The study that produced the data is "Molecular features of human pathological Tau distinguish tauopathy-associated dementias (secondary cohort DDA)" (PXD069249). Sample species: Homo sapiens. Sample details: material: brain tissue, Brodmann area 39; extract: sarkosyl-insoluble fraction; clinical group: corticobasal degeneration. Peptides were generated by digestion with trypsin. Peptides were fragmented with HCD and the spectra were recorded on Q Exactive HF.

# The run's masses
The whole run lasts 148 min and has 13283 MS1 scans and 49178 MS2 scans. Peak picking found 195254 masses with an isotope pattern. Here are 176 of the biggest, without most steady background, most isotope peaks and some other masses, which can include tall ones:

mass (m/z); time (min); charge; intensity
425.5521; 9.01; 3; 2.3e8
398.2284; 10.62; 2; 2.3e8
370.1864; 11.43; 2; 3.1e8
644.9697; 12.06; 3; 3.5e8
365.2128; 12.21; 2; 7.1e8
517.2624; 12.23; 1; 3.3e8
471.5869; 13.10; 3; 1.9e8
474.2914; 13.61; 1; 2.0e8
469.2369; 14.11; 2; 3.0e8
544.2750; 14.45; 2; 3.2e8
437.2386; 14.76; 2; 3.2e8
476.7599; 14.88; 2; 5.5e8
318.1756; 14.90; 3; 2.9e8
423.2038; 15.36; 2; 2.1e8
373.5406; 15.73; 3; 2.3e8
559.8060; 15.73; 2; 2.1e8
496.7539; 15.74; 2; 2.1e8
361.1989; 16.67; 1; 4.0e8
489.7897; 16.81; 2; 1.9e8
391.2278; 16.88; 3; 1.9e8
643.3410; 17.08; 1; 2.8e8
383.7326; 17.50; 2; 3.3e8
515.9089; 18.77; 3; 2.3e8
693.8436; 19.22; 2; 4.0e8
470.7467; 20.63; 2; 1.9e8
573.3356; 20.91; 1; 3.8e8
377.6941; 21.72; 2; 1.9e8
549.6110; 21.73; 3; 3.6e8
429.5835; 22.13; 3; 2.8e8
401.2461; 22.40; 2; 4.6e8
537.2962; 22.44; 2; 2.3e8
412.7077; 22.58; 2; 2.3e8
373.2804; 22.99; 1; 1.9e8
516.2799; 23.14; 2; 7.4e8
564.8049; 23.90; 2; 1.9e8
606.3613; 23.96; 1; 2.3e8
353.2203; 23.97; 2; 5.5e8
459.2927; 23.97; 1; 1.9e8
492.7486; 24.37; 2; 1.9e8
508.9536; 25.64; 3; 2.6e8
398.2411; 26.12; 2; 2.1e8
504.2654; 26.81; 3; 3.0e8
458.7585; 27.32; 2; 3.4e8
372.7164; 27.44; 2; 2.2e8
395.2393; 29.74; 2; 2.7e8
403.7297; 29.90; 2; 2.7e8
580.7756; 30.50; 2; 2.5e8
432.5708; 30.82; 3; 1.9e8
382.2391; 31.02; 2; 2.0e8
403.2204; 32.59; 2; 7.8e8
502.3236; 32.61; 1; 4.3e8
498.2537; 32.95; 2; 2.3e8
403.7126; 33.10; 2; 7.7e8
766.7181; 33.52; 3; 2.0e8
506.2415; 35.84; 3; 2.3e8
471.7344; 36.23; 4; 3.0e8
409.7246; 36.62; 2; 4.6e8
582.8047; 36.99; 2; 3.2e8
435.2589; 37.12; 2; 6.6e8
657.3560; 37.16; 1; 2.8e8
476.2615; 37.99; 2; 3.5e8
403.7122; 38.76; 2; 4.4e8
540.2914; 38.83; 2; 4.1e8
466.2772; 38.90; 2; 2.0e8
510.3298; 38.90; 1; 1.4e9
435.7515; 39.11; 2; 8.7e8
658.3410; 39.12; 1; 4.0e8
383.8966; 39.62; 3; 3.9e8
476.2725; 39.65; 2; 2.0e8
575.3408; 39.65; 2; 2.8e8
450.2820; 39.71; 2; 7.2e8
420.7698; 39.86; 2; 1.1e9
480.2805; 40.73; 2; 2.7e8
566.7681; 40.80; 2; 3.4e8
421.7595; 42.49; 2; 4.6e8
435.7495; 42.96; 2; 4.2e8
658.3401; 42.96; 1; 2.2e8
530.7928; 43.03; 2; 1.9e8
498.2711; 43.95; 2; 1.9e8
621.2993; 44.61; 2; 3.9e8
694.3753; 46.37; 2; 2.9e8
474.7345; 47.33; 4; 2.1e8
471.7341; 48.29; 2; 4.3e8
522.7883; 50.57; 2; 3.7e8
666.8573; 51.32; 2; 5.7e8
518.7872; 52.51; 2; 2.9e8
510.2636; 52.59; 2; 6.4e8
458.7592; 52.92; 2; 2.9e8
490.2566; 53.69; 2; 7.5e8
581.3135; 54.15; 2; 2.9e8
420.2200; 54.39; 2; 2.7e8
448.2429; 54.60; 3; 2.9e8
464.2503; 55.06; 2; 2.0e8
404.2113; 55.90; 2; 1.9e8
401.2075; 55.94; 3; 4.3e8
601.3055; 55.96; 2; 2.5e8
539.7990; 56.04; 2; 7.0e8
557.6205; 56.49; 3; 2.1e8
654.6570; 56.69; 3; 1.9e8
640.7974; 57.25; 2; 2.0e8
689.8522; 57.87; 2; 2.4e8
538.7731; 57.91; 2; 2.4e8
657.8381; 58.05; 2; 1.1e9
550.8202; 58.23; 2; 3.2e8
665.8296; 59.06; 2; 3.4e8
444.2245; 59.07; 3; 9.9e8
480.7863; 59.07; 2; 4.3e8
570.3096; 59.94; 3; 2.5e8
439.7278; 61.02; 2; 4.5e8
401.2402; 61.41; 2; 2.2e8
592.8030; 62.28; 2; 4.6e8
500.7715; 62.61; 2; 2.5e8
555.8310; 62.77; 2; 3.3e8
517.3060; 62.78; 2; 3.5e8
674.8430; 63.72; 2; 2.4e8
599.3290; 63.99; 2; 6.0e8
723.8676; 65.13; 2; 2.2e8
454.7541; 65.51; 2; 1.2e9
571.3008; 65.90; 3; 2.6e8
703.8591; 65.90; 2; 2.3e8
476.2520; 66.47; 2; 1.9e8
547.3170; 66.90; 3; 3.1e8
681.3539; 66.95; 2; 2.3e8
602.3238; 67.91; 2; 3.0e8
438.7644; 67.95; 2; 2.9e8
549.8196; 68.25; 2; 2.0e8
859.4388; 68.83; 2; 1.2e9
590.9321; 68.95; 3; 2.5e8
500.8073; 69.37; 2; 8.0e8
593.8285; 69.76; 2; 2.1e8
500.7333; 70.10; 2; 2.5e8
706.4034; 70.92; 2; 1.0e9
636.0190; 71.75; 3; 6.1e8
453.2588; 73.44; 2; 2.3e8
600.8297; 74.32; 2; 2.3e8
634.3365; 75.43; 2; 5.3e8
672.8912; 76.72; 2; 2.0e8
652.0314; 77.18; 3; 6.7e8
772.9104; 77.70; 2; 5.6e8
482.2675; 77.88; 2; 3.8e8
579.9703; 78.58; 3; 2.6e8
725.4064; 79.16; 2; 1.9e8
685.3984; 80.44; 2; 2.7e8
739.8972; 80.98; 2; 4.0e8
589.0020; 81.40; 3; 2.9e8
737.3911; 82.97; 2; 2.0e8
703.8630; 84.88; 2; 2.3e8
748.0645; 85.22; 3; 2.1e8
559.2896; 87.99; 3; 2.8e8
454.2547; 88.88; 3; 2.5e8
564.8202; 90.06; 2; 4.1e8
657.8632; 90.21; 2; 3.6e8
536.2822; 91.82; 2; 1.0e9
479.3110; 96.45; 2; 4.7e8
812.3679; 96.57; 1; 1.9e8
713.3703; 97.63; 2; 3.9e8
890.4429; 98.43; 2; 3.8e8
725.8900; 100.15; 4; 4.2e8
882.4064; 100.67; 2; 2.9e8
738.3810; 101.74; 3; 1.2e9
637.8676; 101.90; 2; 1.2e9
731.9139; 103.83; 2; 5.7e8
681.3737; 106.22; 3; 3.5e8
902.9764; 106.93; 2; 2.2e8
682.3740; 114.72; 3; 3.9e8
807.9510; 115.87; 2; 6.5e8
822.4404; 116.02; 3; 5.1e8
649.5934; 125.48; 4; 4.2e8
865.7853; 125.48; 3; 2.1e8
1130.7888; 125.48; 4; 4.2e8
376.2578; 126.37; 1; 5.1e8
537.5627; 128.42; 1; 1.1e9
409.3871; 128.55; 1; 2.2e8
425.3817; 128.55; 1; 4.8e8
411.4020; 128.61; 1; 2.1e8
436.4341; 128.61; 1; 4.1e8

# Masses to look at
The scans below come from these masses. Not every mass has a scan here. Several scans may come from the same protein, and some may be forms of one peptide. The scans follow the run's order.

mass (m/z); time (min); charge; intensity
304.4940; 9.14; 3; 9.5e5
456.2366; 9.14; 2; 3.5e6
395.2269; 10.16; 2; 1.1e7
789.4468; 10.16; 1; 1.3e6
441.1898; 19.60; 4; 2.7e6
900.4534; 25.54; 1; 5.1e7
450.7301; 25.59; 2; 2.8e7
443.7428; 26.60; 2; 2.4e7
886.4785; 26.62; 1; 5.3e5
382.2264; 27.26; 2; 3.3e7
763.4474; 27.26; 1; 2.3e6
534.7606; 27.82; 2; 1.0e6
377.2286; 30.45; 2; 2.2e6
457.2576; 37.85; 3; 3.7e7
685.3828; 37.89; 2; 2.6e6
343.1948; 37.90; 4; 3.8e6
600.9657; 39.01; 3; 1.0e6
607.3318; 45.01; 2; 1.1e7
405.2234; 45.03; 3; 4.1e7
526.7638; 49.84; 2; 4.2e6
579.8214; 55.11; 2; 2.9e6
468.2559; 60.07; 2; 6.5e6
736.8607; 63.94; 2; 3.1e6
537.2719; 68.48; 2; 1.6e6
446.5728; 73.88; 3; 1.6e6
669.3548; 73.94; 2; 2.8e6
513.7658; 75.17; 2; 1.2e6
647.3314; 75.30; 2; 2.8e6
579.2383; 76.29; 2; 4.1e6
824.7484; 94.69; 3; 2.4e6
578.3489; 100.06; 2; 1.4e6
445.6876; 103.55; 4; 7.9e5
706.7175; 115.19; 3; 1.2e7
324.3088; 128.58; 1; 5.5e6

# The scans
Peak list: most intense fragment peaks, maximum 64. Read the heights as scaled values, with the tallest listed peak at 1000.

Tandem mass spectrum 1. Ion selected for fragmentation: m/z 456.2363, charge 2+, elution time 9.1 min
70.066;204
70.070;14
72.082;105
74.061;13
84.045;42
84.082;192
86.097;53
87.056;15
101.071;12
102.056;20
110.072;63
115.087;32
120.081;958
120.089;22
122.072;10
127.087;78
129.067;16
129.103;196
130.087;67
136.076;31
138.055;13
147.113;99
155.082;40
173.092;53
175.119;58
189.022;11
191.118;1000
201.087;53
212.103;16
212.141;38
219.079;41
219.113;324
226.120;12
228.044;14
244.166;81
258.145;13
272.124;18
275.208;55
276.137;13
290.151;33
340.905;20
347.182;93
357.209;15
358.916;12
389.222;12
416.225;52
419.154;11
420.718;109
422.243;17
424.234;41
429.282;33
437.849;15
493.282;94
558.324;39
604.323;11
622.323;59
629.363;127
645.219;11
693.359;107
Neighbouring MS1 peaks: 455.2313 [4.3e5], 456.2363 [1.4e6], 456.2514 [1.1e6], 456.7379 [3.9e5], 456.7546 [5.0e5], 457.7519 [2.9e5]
Peak identities: 147.11: y_1; 275.21: y_2; 422.24: y_3; 493.28: y_4; 622.32: y_5; 693.36: y_6; 347.18: y_6^2+; 420.72: y_7^2+; 219.11: b_2; 290.15: b_3; 129.10: y_1-H2O; 130.09: y_1-NH3; 429.28: y_4-CH4SO; 558.32: y_5-CH4SO; 629.36: y_6-CH4SO; 191.12: a_2; 424.23: precursor-CH4SO^2+; 173.09: internal-AE-CO; 201.09: internal-AE; 219.08: internal-AM[Oxidation]; 272.12: internal-AEA; 276.14: internal-M[Oxidation]K; 84.05: immonium E-H2O; 84.08: immonium K-NH3; 102.06: immonium E; 120.08: immonium F
Proposed peptide: AFAEAM[Oxidation]KK
Reliability: 99%

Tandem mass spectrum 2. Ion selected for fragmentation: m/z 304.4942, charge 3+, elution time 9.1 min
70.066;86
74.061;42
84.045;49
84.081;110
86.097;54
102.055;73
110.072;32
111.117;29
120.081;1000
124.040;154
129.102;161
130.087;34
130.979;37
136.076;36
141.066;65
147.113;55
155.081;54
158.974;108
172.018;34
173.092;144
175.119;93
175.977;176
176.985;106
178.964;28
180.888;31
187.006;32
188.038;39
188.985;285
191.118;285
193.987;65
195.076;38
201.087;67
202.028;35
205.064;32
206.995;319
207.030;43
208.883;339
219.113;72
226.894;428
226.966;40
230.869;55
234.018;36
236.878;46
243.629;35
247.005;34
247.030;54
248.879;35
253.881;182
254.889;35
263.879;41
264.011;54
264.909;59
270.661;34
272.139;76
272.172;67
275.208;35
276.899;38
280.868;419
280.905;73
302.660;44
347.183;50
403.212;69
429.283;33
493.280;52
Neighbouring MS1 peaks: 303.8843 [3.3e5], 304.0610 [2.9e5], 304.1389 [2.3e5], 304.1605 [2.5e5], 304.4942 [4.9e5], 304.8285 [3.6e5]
The same neutral mass as scan 1, in a different charge state and at about the same time. The peaks in common include scan 1's b_2, y_1, y_2, y_4 and y_6^2+.
Peak identities: 147.11: y_1; 74.06: y_1^2+; 275.21: y_2; 493.28: y_4; 347.18: y_6^2+; 219.11: b_2; 129.10: y_1-H2O; 130.09: y_1-NH3; 429.28: y_4-CH4SO; 302.66: y_5-H2O^2+; 272.14: b_3-H2O; 191.12: a_2; 84.05: immonium E-H2O; 84.08: immonium K-NH3; 102.06: immonium E; 120.08: immonium F
Proposed peptide: AFAEAM[Oxidation]KK
Reliability: 98%

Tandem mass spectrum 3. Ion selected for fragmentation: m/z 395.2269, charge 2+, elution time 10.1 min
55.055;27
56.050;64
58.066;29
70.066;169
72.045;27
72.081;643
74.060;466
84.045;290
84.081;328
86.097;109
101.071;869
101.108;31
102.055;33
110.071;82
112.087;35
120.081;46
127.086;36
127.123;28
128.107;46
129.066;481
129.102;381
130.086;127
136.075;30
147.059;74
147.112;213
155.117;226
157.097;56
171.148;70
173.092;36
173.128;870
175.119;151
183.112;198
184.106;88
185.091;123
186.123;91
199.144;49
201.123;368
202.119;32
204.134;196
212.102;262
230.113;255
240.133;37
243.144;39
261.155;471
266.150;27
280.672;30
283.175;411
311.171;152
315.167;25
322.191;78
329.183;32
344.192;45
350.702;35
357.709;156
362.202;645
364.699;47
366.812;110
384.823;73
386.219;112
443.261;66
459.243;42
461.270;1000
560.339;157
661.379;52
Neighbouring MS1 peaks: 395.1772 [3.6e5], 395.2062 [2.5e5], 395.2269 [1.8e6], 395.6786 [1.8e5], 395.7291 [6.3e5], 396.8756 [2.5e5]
Peak identities: 147.11: y_1; 204.13: y_2; 261.16: y_3; 362.20: y_4; 461.27: y_5; 560.34: y_6; 280.67: y_6^2+; 661.38: y_7; 129.07: b_2; 230.11: b_3; 329.18: b_4; 129.10: y_1-H2O; 130.09: y_1-NH3; 186.12: y_2-H2O; 243.14: y_3-H2O; 344.19: y_4-H2O; 173.09: y_4-NH3^2+; 443.26: y_5-H2O; 322.19: y_7-H2O^2+; 357.71: y_8-H2O^2+; 212.10: b_3-H2O; 311.17: b_4-H2O; 101.07: a_2; 202.12: a_3; 386.22: precursor-H2O^2+; 171.15: internal-VV-CO; 173.13: internal-TV-CO; 183.11: internal-TV-H2O; 199.14: internal-VV; 201.12: internal-TV; 315.17: internal-VTGG; 72.08: immonium V; 74.06: immonium T; 84.08: immonium K-NH3; 101.11: immonium K
Proposed peptide: GATVVTGGK
Reliability: 99%

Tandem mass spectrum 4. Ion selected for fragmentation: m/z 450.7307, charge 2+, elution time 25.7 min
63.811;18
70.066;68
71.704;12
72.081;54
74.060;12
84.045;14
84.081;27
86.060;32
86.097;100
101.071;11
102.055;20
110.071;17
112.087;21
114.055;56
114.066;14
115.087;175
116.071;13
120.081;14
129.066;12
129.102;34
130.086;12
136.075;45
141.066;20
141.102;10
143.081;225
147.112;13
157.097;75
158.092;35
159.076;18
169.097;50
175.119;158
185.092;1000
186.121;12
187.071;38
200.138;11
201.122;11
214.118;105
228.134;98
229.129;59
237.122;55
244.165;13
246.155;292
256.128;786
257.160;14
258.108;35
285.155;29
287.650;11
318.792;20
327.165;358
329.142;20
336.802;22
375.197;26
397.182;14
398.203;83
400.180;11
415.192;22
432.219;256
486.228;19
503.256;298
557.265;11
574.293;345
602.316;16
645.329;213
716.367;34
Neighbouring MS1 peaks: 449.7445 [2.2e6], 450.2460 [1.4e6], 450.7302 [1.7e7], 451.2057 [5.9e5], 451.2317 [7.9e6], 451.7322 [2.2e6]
Peak identities: 175.12: y_1; 246.16: y_2; 375.20: y_3; 432.22: y_4; 503.26: y_5; 574.29: y_6; 287.65: y_6^2+; 645.33: y_7; 716.37: y_8; 114.06: b_1; 185.09: b_2; 256.13: b_3; 327.17: b_4; 398.20: b_5; 158.09: y_1-NH3; 229.13: y_2-NH3; 415.19: y_4-NH3; 486.23: y_5-NH3; 557.27: y_6-NH3; 86.06: a_1; 157.10: a_2; 228.13: a_3; 101.07: internal-AG-CO; 115.09: internal-AA-CO; 129.07: internal-AG; 143.08: internal-AA; 159.08: internal-GE-CO; 187.07: internal-GE; 214.12: internal-AAA; 258.11: internal-AGE; 285.16: internal-AAAA; 329.14: internal-AAGE; 84.05: immonium E-H2O; 102.06: immonium E; 112.09: immonium R-NH3
Proposed peptide: [Acetyl]-AAAAAAGEAR
Reliability: 99%

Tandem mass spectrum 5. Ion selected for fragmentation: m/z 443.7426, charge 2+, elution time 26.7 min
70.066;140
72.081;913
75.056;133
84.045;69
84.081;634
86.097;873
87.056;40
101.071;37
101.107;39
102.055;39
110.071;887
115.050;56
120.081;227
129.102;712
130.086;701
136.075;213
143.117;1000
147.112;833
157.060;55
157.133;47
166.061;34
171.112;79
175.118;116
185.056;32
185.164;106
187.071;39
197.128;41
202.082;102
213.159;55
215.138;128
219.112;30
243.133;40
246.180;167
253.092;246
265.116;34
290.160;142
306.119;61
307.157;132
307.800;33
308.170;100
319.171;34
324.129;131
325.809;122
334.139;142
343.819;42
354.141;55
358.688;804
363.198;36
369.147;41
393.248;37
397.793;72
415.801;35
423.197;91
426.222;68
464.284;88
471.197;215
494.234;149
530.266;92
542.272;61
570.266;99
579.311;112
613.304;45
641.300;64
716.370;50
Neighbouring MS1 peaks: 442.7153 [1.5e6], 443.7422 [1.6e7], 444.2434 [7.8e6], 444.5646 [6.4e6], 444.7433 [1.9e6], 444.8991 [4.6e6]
Peak identities: 147.11: y_1; 246.18: y_2; 393.25: y_3; 464.28: y_4; 579.31: y_5; 290.16: y_5^2+; 716.37: y_6; 358.69: y_6^2+; 171.11: b_2; 308.17: b_3; 423.20: b_4; 494.23: b_5; 641.30: b_6; 129.10: y_1-H2O; 130.09: y_1-NH3; 143.12: a_2; 613.30: a_6; 187.07: internal-DA; 219.11: internal-AF; 253.09: internal-HD; 324.13: internal-HDA; 334.14: internal-DAF; 471.20: internal-HDAF; 72.08: immonium V; 84.08: immonium K-NH3; 86.10: immonium L/I; 101.11: immonium K; 110.07: immonium H; 120.08: immonium F
Proposed peptide: GIHDAFVK
Reliability: 99%

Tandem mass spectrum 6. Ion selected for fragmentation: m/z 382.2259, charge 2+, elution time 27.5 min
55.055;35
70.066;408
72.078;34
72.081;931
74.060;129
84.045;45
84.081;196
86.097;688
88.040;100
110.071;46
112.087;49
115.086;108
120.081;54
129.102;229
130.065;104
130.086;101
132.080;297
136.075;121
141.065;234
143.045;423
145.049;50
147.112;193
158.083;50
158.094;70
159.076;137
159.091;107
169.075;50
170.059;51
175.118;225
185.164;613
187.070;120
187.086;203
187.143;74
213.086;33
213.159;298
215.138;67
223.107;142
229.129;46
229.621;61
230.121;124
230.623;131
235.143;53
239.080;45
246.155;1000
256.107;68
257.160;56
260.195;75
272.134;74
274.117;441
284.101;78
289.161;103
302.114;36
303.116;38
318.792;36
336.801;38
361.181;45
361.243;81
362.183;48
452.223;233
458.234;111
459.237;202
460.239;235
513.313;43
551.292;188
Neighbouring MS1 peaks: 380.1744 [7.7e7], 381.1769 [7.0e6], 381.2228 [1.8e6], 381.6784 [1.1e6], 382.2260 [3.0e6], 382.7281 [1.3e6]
Peak identities: 175.12: y_1; 289.16: y_3; 452.22: y_4; 551.29: y_5; 213.16: b_2; 158.09: y_1-NH3; 272.13: y_3-NH3; 185.16: a_2; 72.08: immonium V; 86.10: immonium L/I; 112.09: immonium R-NH3; 136.08: immonium Y
Proposed peptide: VLVYGGR
Reliability: 98%

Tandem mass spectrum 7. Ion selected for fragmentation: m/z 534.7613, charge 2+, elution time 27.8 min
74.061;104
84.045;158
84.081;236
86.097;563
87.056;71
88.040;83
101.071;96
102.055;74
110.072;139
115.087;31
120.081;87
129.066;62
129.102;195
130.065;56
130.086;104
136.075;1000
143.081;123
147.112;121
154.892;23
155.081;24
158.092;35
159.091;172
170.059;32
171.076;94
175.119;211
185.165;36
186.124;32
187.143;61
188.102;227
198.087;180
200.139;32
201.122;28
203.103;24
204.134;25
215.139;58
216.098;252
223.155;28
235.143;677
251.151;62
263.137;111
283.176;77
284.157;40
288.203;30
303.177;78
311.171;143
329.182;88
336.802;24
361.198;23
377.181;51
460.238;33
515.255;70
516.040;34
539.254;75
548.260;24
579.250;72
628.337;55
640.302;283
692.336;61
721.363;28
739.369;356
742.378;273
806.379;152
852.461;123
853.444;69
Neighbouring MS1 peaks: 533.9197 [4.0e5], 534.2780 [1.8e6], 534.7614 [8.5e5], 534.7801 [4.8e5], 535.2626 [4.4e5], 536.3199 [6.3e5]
Peak identities: 175.12: y_1; 303.18: y_2; 579.25: y_4; 692.34: y_5; 806.38: y_6; 263.14: b_2; 377.18: b_3; 158.09: y_1-NH3; 515.26: y_4-CH4SO; 628.34: y_5-CH4SO; 742.38: y_6-CH4SO; 235.14: a_2; 84.05: immonium E-H2O; 86.10: immonium L/I; 87.06: immonium N; 101.07: immonium Q; 102.06: immonium E; 136.08: immonium Y
Proposed peptide: YVNLM[Oxidation]EQR
Reliability: 99%
Likely also present: NTIVTSYNR, charge 2, m/z 534.28; its peaks: 216.10: b_2; 329.18: b_3; 539.25: y_4; 640.30: y_5; 739.37: y_6

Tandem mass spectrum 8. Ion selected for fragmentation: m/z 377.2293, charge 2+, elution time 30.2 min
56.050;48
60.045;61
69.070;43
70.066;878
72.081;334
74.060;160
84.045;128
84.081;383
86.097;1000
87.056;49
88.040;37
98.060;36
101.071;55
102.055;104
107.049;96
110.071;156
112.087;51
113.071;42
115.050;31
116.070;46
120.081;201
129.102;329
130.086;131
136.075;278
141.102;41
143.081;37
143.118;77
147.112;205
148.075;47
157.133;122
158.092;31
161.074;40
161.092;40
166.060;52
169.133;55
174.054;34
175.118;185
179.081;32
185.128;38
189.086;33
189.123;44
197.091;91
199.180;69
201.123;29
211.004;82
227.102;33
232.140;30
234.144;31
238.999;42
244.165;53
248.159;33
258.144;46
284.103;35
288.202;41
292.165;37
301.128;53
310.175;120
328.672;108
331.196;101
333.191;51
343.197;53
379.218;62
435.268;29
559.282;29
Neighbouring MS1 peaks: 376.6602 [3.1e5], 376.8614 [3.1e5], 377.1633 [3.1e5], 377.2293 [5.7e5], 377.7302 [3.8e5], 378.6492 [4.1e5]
Peak identities: 147.11: y_1; 234.14: y_2; 331.20: y_3; 310.18: b_3; 129.10: y_1-H2O; 130.09: y_1-NH3; 292.17: b_3-H2O; 185.13: a_2; 60.05: immonium S; 70.07: immonium P; 84.08: immonium K-NH3; 86.10: immonium L/I
Proposed peptide: [Acetyl]-GLPLPSK
Reliability: 95%

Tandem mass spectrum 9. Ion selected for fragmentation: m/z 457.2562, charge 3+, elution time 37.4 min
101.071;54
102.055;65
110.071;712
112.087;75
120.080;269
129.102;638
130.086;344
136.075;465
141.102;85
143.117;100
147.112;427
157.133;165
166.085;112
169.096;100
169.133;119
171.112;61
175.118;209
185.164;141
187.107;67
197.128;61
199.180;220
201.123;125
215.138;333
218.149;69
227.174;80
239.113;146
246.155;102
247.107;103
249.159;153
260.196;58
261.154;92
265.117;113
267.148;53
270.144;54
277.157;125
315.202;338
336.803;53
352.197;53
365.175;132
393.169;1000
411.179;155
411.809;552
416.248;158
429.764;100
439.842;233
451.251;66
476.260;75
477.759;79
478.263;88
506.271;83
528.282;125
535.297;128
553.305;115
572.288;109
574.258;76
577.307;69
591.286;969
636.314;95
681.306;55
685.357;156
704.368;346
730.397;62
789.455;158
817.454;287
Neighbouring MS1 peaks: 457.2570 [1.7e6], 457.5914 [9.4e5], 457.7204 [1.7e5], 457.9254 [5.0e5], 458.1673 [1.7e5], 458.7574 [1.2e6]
Peak identities: 147.11: y_1; 218.15: y_2; 315.20: y_3; 416.25: y_4; 553.31: y_5; 277.16: y_5^2+; 476.26: b_4; 591.29: b_5; 704.37: b_6; 817.45: b_7; 477.76: b_8^2+; 528.28: b_9^2+; 129.10: y_1-H2O; 130.09: y_1-NH3; 201.12: y_2-NH3; 535.30: y_5-H2O; 120.08: b_2-NH3^2+; 574.26: b_5-NH3; 789.46: a_7; 451.25: precursor-H2O^3+; 141.10: internal-PA-CO; 169.10: internal-PA; 199.18: internal-II-CO; 227.17: internal-II; 239.11: internal-HT; 270.14: internal-TPA; 352.20: internal-IHT; 110.07: immonium H; 112.09: immonium R-NH3; 136.08: immonium Y; 478.26: b_8^2+ 13C
Proposed peptide: RVYGDIIHTPAK
Reliability: 99%

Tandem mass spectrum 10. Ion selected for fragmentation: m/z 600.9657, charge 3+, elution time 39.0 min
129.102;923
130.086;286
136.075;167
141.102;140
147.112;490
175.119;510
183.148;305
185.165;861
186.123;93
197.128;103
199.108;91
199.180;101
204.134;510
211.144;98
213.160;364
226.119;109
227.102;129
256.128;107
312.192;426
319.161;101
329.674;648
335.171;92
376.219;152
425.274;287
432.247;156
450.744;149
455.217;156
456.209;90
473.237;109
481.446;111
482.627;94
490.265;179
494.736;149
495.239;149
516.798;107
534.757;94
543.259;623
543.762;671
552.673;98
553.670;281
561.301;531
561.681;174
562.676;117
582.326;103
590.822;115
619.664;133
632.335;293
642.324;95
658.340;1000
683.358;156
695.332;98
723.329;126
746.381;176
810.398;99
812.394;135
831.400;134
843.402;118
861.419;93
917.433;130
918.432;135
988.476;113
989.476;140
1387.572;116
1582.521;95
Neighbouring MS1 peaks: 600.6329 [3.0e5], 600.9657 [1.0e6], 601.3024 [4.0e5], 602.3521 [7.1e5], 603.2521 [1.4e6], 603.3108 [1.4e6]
Peak identities: none
Proposed peptide: none found

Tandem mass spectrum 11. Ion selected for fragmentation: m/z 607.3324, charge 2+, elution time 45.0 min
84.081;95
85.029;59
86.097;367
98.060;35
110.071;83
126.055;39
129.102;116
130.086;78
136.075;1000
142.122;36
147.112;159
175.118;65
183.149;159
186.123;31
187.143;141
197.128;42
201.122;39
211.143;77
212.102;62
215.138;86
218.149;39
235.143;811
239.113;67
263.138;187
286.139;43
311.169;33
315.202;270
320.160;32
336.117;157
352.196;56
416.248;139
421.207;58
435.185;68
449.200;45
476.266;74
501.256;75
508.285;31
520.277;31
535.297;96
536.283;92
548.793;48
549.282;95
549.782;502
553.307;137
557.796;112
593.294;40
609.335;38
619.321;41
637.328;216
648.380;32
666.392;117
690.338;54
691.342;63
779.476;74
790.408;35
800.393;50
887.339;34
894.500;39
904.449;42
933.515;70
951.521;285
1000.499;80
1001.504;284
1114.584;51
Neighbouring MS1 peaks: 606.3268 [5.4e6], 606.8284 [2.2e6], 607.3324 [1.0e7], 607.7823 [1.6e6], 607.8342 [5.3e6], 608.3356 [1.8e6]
Compared with scan 9, the neutral mass is about 156.10 Da lighter. Shared peaks include that scan's y_1, y_2, y_3, y_4 and y_5. Moved by the same mass: scan 9's b_4 to 320.16 (b_3 here), b_5 to 435.19 (b_4 here).
Peak identities: 147.11: y_1; 218.15: y_2; 315.20: y_3; 416.25: y_4; 553.31: y_5; 666.39: y_6; 779.48: y_7; 894.50: y_8; 951.52: y_9; 476.27: y_9^2+; 1114.58: y_10; 557.80: y_10^2+; 263.14: b_2; 320.16: b_3; 435.19: b_4; 129.10: y_1-H2O; 130.09: y_1-NH3; 201.12: y_2-NH3; 535.30: y_5-H2O; 536.28: y_5-NH3; 648.38: y_6-H2O; 933.52: y_9-H2O; 548.79: y_10-H2O^2+; 549.28: y_10-NH3^2+; 235.14: a_2; 239.11: internal-HT; 286.14: internal-GDI; 336.12: internal-YGD; 352.20: internal-IHT; 449.20: internal-YGDI; 84.08: immonium K-NH3; 86.10: immonium L/I; 110.07: immonium H; 136.08: immonium Y
Proposed peptide: VYGDIIHTPAK
Reliability: 99%

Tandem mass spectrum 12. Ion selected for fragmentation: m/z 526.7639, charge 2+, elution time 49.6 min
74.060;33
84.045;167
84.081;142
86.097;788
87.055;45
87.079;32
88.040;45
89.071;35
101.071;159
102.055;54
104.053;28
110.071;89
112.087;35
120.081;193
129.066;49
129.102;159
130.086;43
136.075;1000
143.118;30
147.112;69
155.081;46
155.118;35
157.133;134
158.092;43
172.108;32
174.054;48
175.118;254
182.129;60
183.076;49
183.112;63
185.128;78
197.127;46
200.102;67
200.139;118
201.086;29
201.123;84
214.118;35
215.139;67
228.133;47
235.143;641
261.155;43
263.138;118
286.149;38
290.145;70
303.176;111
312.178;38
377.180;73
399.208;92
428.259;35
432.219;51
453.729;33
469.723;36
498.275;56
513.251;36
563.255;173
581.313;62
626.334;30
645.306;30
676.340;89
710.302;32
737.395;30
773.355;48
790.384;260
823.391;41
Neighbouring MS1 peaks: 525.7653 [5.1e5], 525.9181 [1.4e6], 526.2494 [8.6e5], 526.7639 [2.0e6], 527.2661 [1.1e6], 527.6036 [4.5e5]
Against scan 7, this peptide measures about 15.99 Da lighter. The peaks in common include scan 7's b_2, b_3, y_1 and y_2. Moved by the same mass: that scan's y_4 to 563.26, y_5 to 676.34, y_6 to 790.38.
Peak identities: 175.12: y_1; 303.18: y_2; 432.22: y_3; 563.26: y_4; 676.34: y_5; 790.38: y_6; 263.14: b_2; 377.18: b_3; 158.09: y_1-NH3; 286.15: y_2-NH3; 773.36: y_6-NH3; 235.14: a_2; 200.14: internal-NL-CO; 214.12: internal-VN; 228.13: internal-NL; 84.05: immonium E-H2O; 86.10: immonium L/I; 87.06: immonium N; 101.07: immonium Q; 102.06: immonium E; 104.05: immonium M; 112.09: immonium R-NH3; 136.08: immonium Y
Proposed peptide: YVNLMEQR
Reliability: 99%

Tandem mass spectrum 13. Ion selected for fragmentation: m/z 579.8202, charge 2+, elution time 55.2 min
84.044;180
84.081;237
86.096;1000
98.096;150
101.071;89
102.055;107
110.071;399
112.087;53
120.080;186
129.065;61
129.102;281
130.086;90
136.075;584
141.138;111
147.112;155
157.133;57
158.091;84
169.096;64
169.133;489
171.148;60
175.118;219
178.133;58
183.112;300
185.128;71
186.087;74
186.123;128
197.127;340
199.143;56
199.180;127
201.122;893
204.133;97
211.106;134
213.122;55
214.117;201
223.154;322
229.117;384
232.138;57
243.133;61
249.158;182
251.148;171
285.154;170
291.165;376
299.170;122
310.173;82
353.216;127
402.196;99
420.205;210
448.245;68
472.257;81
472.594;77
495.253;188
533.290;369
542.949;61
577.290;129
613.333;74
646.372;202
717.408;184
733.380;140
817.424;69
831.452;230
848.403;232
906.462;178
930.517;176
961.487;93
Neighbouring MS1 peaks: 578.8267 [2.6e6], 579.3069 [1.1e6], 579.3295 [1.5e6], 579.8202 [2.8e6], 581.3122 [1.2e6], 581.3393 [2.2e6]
Peak identities: 147.11: y_1; 204.13: y_2; 291.17: y_3; 420.21: y_4; 533.29: y_5; 646.37: y_6; 717.41: y_7; 831.45: y_8; 930.52: y_9; 229.12: b_2; 129.10: y_1-H2O; 130.09: y_1-NH3; 186.12: y_2-H2O; 402.20: y_4-H2O; 211.11: b_2-H2O; 310.17: b_3-H2O; 495.25: b_5-H2O; 102.06: a_1; 201.12: a_2; 157.13: internal-AI-CO; 158.09: internal-NA-CO; 171.15: internal-VV-CO; 185.13: internal-AI; 186.09: internal-NA; 199.14: internal-VV; 214.12: internal-VN; 243.13: internal-IE; 285.15: internal-VNA; 299.17: internal-NAI; 84.04: immonium E-H2O; 84.08: immonium K-NH3; 86.10: immonium L/I
Proposed peptide: EVVNAIIESGK
Reliability: 99%

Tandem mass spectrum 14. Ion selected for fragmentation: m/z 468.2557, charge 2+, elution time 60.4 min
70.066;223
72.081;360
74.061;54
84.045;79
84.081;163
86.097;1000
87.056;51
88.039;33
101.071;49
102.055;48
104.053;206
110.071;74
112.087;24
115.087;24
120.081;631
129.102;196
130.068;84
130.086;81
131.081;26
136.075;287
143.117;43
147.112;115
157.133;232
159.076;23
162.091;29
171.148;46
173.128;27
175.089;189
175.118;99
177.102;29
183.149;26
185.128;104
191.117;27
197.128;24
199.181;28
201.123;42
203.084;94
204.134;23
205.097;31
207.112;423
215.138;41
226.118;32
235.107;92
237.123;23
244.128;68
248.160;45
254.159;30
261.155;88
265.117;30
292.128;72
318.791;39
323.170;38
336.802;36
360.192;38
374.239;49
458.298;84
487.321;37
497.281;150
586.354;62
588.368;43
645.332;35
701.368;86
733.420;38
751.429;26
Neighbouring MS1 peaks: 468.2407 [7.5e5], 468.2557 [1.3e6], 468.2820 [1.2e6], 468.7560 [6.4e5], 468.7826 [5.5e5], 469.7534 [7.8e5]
Peak identities: 147.11: y_1; 248.16: y_2; 458.30: y_4; 586.35: y_6; 733.42: y_7; 203.08: b_2; 129.10: y_1-H2O; 130.09: y_1-NH3; 175.09: a_2; 177.10: internal-FG-CO; 197.13: internal-LT-H2O; 205.10: internal-FG; 215.14: internal-LT; 226.12: internal-GAP; 70.07: immonium P; 74.06: immonium T; 84.08: immonium K-NH3; 86.10: immonium L/I; 104.05: immonium M; 120.08: immonium F
Proposed peptide: MAFGAPLTK
Reliability: 99%
Likely also present: LAYTLLNK, charge 2, m/z 468.28; its peaks: 185.13: b_2; 261.16: y_2; 374.24: y_3; 487.32: y_4; 588.37: y_5; 751.43: y_6

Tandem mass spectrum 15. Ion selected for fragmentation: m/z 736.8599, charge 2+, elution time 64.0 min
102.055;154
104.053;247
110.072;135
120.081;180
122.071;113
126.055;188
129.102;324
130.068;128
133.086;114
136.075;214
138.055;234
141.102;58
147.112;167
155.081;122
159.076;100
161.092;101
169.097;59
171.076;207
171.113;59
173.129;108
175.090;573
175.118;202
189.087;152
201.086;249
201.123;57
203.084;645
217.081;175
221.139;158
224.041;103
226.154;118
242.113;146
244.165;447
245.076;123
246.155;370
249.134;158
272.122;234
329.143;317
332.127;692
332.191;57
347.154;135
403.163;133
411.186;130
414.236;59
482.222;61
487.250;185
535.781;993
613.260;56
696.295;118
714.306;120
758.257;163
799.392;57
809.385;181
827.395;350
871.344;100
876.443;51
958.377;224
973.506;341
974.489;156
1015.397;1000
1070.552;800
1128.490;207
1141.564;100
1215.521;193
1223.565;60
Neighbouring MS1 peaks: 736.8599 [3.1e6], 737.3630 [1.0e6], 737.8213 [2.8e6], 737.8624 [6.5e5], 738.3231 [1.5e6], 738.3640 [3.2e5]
Peak identities: 147.11: y_1; 244.17: y_2; 876.44: y_8; 973.51: y_9; 487.25: y_9^2+; 1070.55: y_10; 535.78: y_10^2+; 203.08: b_2; 332.13: b_3; 403.16: b_4; 129.10: y_1-H2O; 226.15: y_2-H2O; 175.09: a_2; 272.12: internal-AEA; 411.19: internal-PPSE; 482.22: internal-PPSEA; 613.26: internal-PPSEAM; 102.06: immonium E; 104.05: immonium M
Proposed peptide: MAEAPPSEAMTLPK
Reliability: 99%

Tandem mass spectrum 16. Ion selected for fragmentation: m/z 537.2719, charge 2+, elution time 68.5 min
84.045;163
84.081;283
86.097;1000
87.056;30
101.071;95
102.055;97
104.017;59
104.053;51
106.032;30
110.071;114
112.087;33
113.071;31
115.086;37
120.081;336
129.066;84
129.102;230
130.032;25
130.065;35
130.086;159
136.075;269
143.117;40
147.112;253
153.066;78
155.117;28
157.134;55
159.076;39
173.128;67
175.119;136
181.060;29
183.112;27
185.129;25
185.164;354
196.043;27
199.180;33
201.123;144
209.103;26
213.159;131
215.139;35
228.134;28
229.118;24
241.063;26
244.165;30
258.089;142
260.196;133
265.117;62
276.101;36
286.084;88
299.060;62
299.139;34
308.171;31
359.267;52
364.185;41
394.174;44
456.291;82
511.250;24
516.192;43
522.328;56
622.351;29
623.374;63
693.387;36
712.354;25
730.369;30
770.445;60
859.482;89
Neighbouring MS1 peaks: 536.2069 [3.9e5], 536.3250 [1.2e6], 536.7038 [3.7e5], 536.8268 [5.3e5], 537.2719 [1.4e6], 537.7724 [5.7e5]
Peak identities: 147.11: y_1; 260.20: y_2; 359.27: y_3; 522.33: y_4; 623.37: y_5; 770.45: y_6; 129.10: y_1-H2O; 130.09: y_1-NH3; 286.08: b_2-H2O; 102.06: a_1; 276.10: a_2; 185.16: internal-VL-CO; 213.16: internal-VL; 265.12: internal-TY; 364.19: internal-TYV; 511.25: internal-FTYV; 84.05: immonium E-H2O; 84.08: immonium K-NH3; 86.10: immonium L/I; 120.08: immonium F; 136.08: immonium Y
Proposed peptide: EC[Propionamide]FTYVLK
Reliability: 99%

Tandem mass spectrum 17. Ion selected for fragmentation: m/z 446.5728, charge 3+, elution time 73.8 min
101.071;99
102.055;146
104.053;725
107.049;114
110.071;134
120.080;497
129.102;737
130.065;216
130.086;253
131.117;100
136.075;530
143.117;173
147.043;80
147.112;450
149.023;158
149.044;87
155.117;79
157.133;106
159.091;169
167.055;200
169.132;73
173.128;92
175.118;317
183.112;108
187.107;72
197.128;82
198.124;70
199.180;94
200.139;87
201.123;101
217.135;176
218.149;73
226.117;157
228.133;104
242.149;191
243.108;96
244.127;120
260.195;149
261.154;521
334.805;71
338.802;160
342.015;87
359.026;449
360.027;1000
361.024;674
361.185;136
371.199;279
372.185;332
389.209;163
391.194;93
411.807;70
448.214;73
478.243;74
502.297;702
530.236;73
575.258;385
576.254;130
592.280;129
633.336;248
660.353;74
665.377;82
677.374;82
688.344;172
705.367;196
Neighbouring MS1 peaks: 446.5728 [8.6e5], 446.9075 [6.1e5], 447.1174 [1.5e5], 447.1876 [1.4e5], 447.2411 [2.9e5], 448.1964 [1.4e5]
Peak identities: 147.11: y_1; 261.15: y_2; 389.21: y_3; 502.30: y_4; 633.34: y_5; 478.24: b_3; 592.28: b_4; 705.37: b_5; 129.10: y_1-H2O; 130.09: y_1-NH3; 244.13: y_2-NH3; 371.20: y_3-H2O; 372.19: y_3-NH3; 575.26: b_4-NH3; 688.34: b_5-NH3; 677.37: a_5; 391.19: internal-YNL; 101.07: immonium Q; 104.05: immonium M; 136.08: immonium Y; 159.09: immonium W
Proposed peptide: KWYNLMIQNK
Reliability: 99%

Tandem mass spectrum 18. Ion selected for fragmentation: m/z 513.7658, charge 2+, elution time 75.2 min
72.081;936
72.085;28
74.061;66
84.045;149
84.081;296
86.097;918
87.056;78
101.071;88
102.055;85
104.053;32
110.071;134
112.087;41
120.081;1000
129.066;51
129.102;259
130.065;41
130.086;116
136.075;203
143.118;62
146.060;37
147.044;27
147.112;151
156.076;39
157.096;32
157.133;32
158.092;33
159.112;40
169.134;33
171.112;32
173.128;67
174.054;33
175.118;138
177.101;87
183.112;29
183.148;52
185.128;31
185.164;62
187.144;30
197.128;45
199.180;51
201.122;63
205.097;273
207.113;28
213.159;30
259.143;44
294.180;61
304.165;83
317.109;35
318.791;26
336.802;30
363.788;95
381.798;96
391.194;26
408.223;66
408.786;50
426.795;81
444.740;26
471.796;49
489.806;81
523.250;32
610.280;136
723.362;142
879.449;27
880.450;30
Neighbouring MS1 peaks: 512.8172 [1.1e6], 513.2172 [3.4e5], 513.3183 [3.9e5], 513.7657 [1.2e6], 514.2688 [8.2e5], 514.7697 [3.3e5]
Peak identities: 147.11: y_1; 294.18: y_2; 408.22: y_3; 523.25: y_4; 610.28: y_5; 723.36: y_6; 879.45: y_8; 205.10: b_2; 304.17: b_3; 129.10: y_1-H2O; 130.09: y_1-NH3; 391.19: y_3-NH3; 177.10: a_2; 157.10: internal-GV; 173.13: internal-LS-CO; 183.11: internal-LS-H2O; 185.16: internal-VL-CO; 201.12: internal-LS; 213.16: internal-VL; 317.11: internal-SDN; 72.08: immonium V; 84.08: immonium K-NH3; 86.10: immonium L/I; 87.06: immonium N; 120.08: immonium F; 880.45: y_8 13C
Proposed peptide: FGVLSDNFK
Reliability: 99%

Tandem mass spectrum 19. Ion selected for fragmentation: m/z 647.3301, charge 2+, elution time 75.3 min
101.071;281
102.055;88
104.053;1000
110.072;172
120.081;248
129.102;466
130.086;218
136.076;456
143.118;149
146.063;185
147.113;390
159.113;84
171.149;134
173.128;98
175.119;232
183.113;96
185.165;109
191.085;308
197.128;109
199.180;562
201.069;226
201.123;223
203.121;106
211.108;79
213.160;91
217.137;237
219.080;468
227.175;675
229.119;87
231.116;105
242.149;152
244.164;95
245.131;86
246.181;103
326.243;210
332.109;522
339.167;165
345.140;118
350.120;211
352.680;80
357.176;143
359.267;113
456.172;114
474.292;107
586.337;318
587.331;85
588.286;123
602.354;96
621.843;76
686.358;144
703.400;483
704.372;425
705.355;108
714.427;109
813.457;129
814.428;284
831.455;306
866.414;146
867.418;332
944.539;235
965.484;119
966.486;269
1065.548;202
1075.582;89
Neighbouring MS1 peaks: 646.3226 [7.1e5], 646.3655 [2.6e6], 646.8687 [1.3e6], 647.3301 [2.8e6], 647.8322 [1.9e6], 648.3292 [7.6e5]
Peak identities: 147.11: y_1; 246.18: y_2; 359.27: y_3; 474.29: y_4; 602.35: y_5; 703.40: y_6; 831.46: y_7; 944.54: y_8; 1075.58: y_9; 219.08: b_2; 350.12: b_3; 129.10: y_1-H2O; 130.09: y_1-NH3; 814.43: y_7-NH3; 201.07: b_2-H2O; 332.11: b_3-H2O; 191.09: a_2; 345.14: internal-TQD; 357.18: internal-QDL; 101.07: immonium Q; 104.05: immonium M
Proposed peptide: MSMLQTQDLVK
Reliability: 99%

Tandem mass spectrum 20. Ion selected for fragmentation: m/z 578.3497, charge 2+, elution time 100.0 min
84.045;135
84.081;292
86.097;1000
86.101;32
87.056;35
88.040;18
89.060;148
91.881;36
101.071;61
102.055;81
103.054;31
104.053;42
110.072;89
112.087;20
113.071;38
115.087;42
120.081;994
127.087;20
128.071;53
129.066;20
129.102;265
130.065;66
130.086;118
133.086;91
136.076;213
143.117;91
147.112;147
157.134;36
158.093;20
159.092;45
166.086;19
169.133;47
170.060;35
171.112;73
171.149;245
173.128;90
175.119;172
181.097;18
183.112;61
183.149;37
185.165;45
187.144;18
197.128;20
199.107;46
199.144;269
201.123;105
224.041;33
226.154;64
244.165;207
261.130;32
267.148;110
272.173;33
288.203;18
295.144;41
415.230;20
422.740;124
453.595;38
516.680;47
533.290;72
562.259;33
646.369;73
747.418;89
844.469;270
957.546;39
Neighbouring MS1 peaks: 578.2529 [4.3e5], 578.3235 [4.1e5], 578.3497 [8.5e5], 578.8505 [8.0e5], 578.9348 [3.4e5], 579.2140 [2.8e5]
Peak identities: 175.12: y_1; 288.20: y_2; 533.29: y_4; 646.37: y_5; 747.42: y_6; 844.47: y_7; 422.74: y_7^2+; 957.55: y_8; 199.14: b_2; 158.09: y_1-NH3; 171.15: a_2; 86.10: immonium L/I; 112.09: immonium R-NH3
Proposed peptide: VVLPTLAC[Propionamide]LR
Reliability: 99%

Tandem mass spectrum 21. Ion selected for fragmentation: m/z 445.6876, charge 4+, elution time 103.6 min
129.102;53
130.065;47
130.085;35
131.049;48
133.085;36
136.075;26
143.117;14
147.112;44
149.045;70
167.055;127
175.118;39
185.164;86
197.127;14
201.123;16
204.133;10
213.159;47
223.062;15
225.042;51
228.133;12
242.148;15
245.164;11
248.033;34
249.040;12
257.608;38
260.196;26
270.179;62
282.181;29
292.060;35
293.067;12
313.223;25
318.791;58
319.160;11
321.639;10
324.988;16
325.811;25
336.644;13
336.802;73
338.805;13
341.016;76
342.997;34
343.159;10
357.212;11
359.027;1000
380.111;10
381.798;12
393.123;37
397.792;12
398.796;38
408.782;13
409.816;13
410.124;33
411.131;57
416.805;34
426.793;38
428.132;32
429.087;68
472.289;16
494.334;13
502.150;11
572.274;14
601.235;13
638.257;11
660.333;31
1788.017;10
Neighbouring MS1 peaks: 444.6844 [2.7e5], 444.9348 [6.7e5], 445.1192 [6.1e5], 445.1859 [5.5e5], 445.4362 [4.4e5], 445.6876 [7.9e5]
Peak identities: none
Proposed peptide: no peptide assigned

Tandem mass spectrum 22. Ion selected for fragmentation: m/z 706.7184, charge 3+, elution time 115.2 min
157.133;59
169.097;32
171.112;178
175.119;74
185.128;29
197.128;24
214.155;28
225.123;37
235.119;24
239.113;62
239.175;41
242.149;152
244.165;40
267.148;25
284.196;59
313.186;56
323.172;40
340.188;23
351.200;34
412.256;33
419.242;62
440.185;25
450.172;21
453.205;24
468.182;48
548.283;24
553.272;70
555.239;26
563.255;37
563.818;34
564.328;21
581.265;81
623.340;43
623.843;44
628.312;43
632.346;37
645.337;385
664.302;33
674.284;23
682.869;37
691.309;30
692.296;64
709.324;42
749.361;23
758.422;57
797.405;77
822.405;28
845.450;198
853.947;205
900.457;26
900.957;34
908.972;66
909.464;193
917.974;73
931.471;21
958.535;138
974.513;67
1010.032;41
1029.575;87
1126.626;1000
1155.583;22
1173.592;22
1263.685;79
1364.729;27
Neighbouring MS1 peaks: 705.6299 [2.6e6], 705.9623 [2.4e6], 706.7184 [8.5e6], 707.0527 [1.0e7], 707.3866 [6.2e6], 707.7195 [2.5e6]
Peak identities: none
Proposed peptide: unassigned

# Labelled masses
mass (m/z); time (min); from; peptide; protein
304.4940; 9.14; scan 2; AFAEAM[Oxidation]KK; ALDH5A1
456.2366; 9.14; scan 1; AFAEAM[Oxidation]KK; ALDH5A1
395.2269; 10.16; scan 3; GATVVTGGK; ALDH5A1
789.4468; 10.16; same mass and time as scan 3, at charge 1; GATVVTGGK; ALDH5A1
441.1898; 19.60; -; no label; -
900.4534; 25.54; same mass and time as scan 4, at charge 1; [Acetyl]-AAAAAAGEAR; QDPR
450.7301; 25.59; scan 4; [Acetyl]-AAAAAAGEAR; QDPR
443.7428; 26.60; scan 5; GIHDAFVK; ALDH5A1
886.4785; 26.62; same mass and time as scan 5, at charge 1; GIHDAFVK; ALDH5A1
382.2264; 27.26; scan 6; VLVYGGR; QDPR
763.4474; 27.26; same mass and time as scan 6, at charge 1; VLVYGGR; QDPR
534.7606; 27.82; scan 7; YVNLM[Oxidation]EQR; PLCB1
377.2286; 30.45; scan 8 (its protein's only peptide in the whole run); [Acetyl]-GLPLPSK; ZNF17 (rests on one peptide)
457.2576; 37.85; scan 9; RVYGDIIHTPAK; ALDH5A1
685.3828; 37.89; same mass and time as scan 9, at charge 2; RVYGDIIHTPAK; ALDH5A1
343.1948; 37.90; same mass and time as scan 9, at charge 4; RVYGDIIHTPAK; ALDH5A1
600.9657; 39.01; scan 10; no label; -
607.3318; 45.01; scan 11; VYGDIIHTPAK; ALDH5A1
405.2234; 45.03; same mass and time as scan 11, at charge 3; VYGDIIHTPAK; ALDH5A1
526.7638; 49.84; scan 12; YVNLMEQR; PLCB1
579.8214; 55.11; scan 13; EVVNAIIESGK; LANCL2
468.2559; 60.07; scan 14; MAFGAPLTK; ACADS
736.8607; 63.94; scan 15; MAEAPPSEAMTLPK; MAP2
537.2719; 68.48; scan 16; EC[Propionamide]FTYVLK; XPNPEP1
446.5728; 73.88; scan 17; KWYNLMIQNK; ALDH5A1
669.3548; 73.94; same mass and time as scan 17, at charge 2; KWYNLMIQNK; ALDH5A1
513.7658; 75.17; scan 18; FGVLSDNFK; PPAT
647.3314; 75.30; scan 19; MSMLQTQDLVK; ECH1
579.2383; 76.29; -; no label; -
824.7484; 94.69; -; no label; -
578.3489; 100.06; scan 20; VVLPTLAC[Propionamide]LR; PLCB1
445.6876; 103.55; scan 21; no label; -
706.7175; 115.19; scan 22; no label; -
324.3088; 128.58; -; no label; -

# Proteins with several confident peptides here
- Scans 1, 2, 3, 5, 9, 11 and 17: 6 peptides of Succinate-semialdehyde dehydrogenase, mitochondrial (ALDH5A1, P51649). These scans cover residues 126-135, 173-184, 351-366 and 403-411 of its 535 residues.
- Scans 4 and 6: 2 peptides of Dihydropteridine reductase (QDPR, P09417). These scans cover residues 2-11 and 13-19 of its 244 residues.
- Scans 7, 12 and 20: 2 peptides of 1-phosphatidylinositol 4,5-bisphosphate phosphodiesterase beta-1 (PLCB1, Q9NQ66). These scans cover residues 737-746 and 816-823 of its 1216 residues.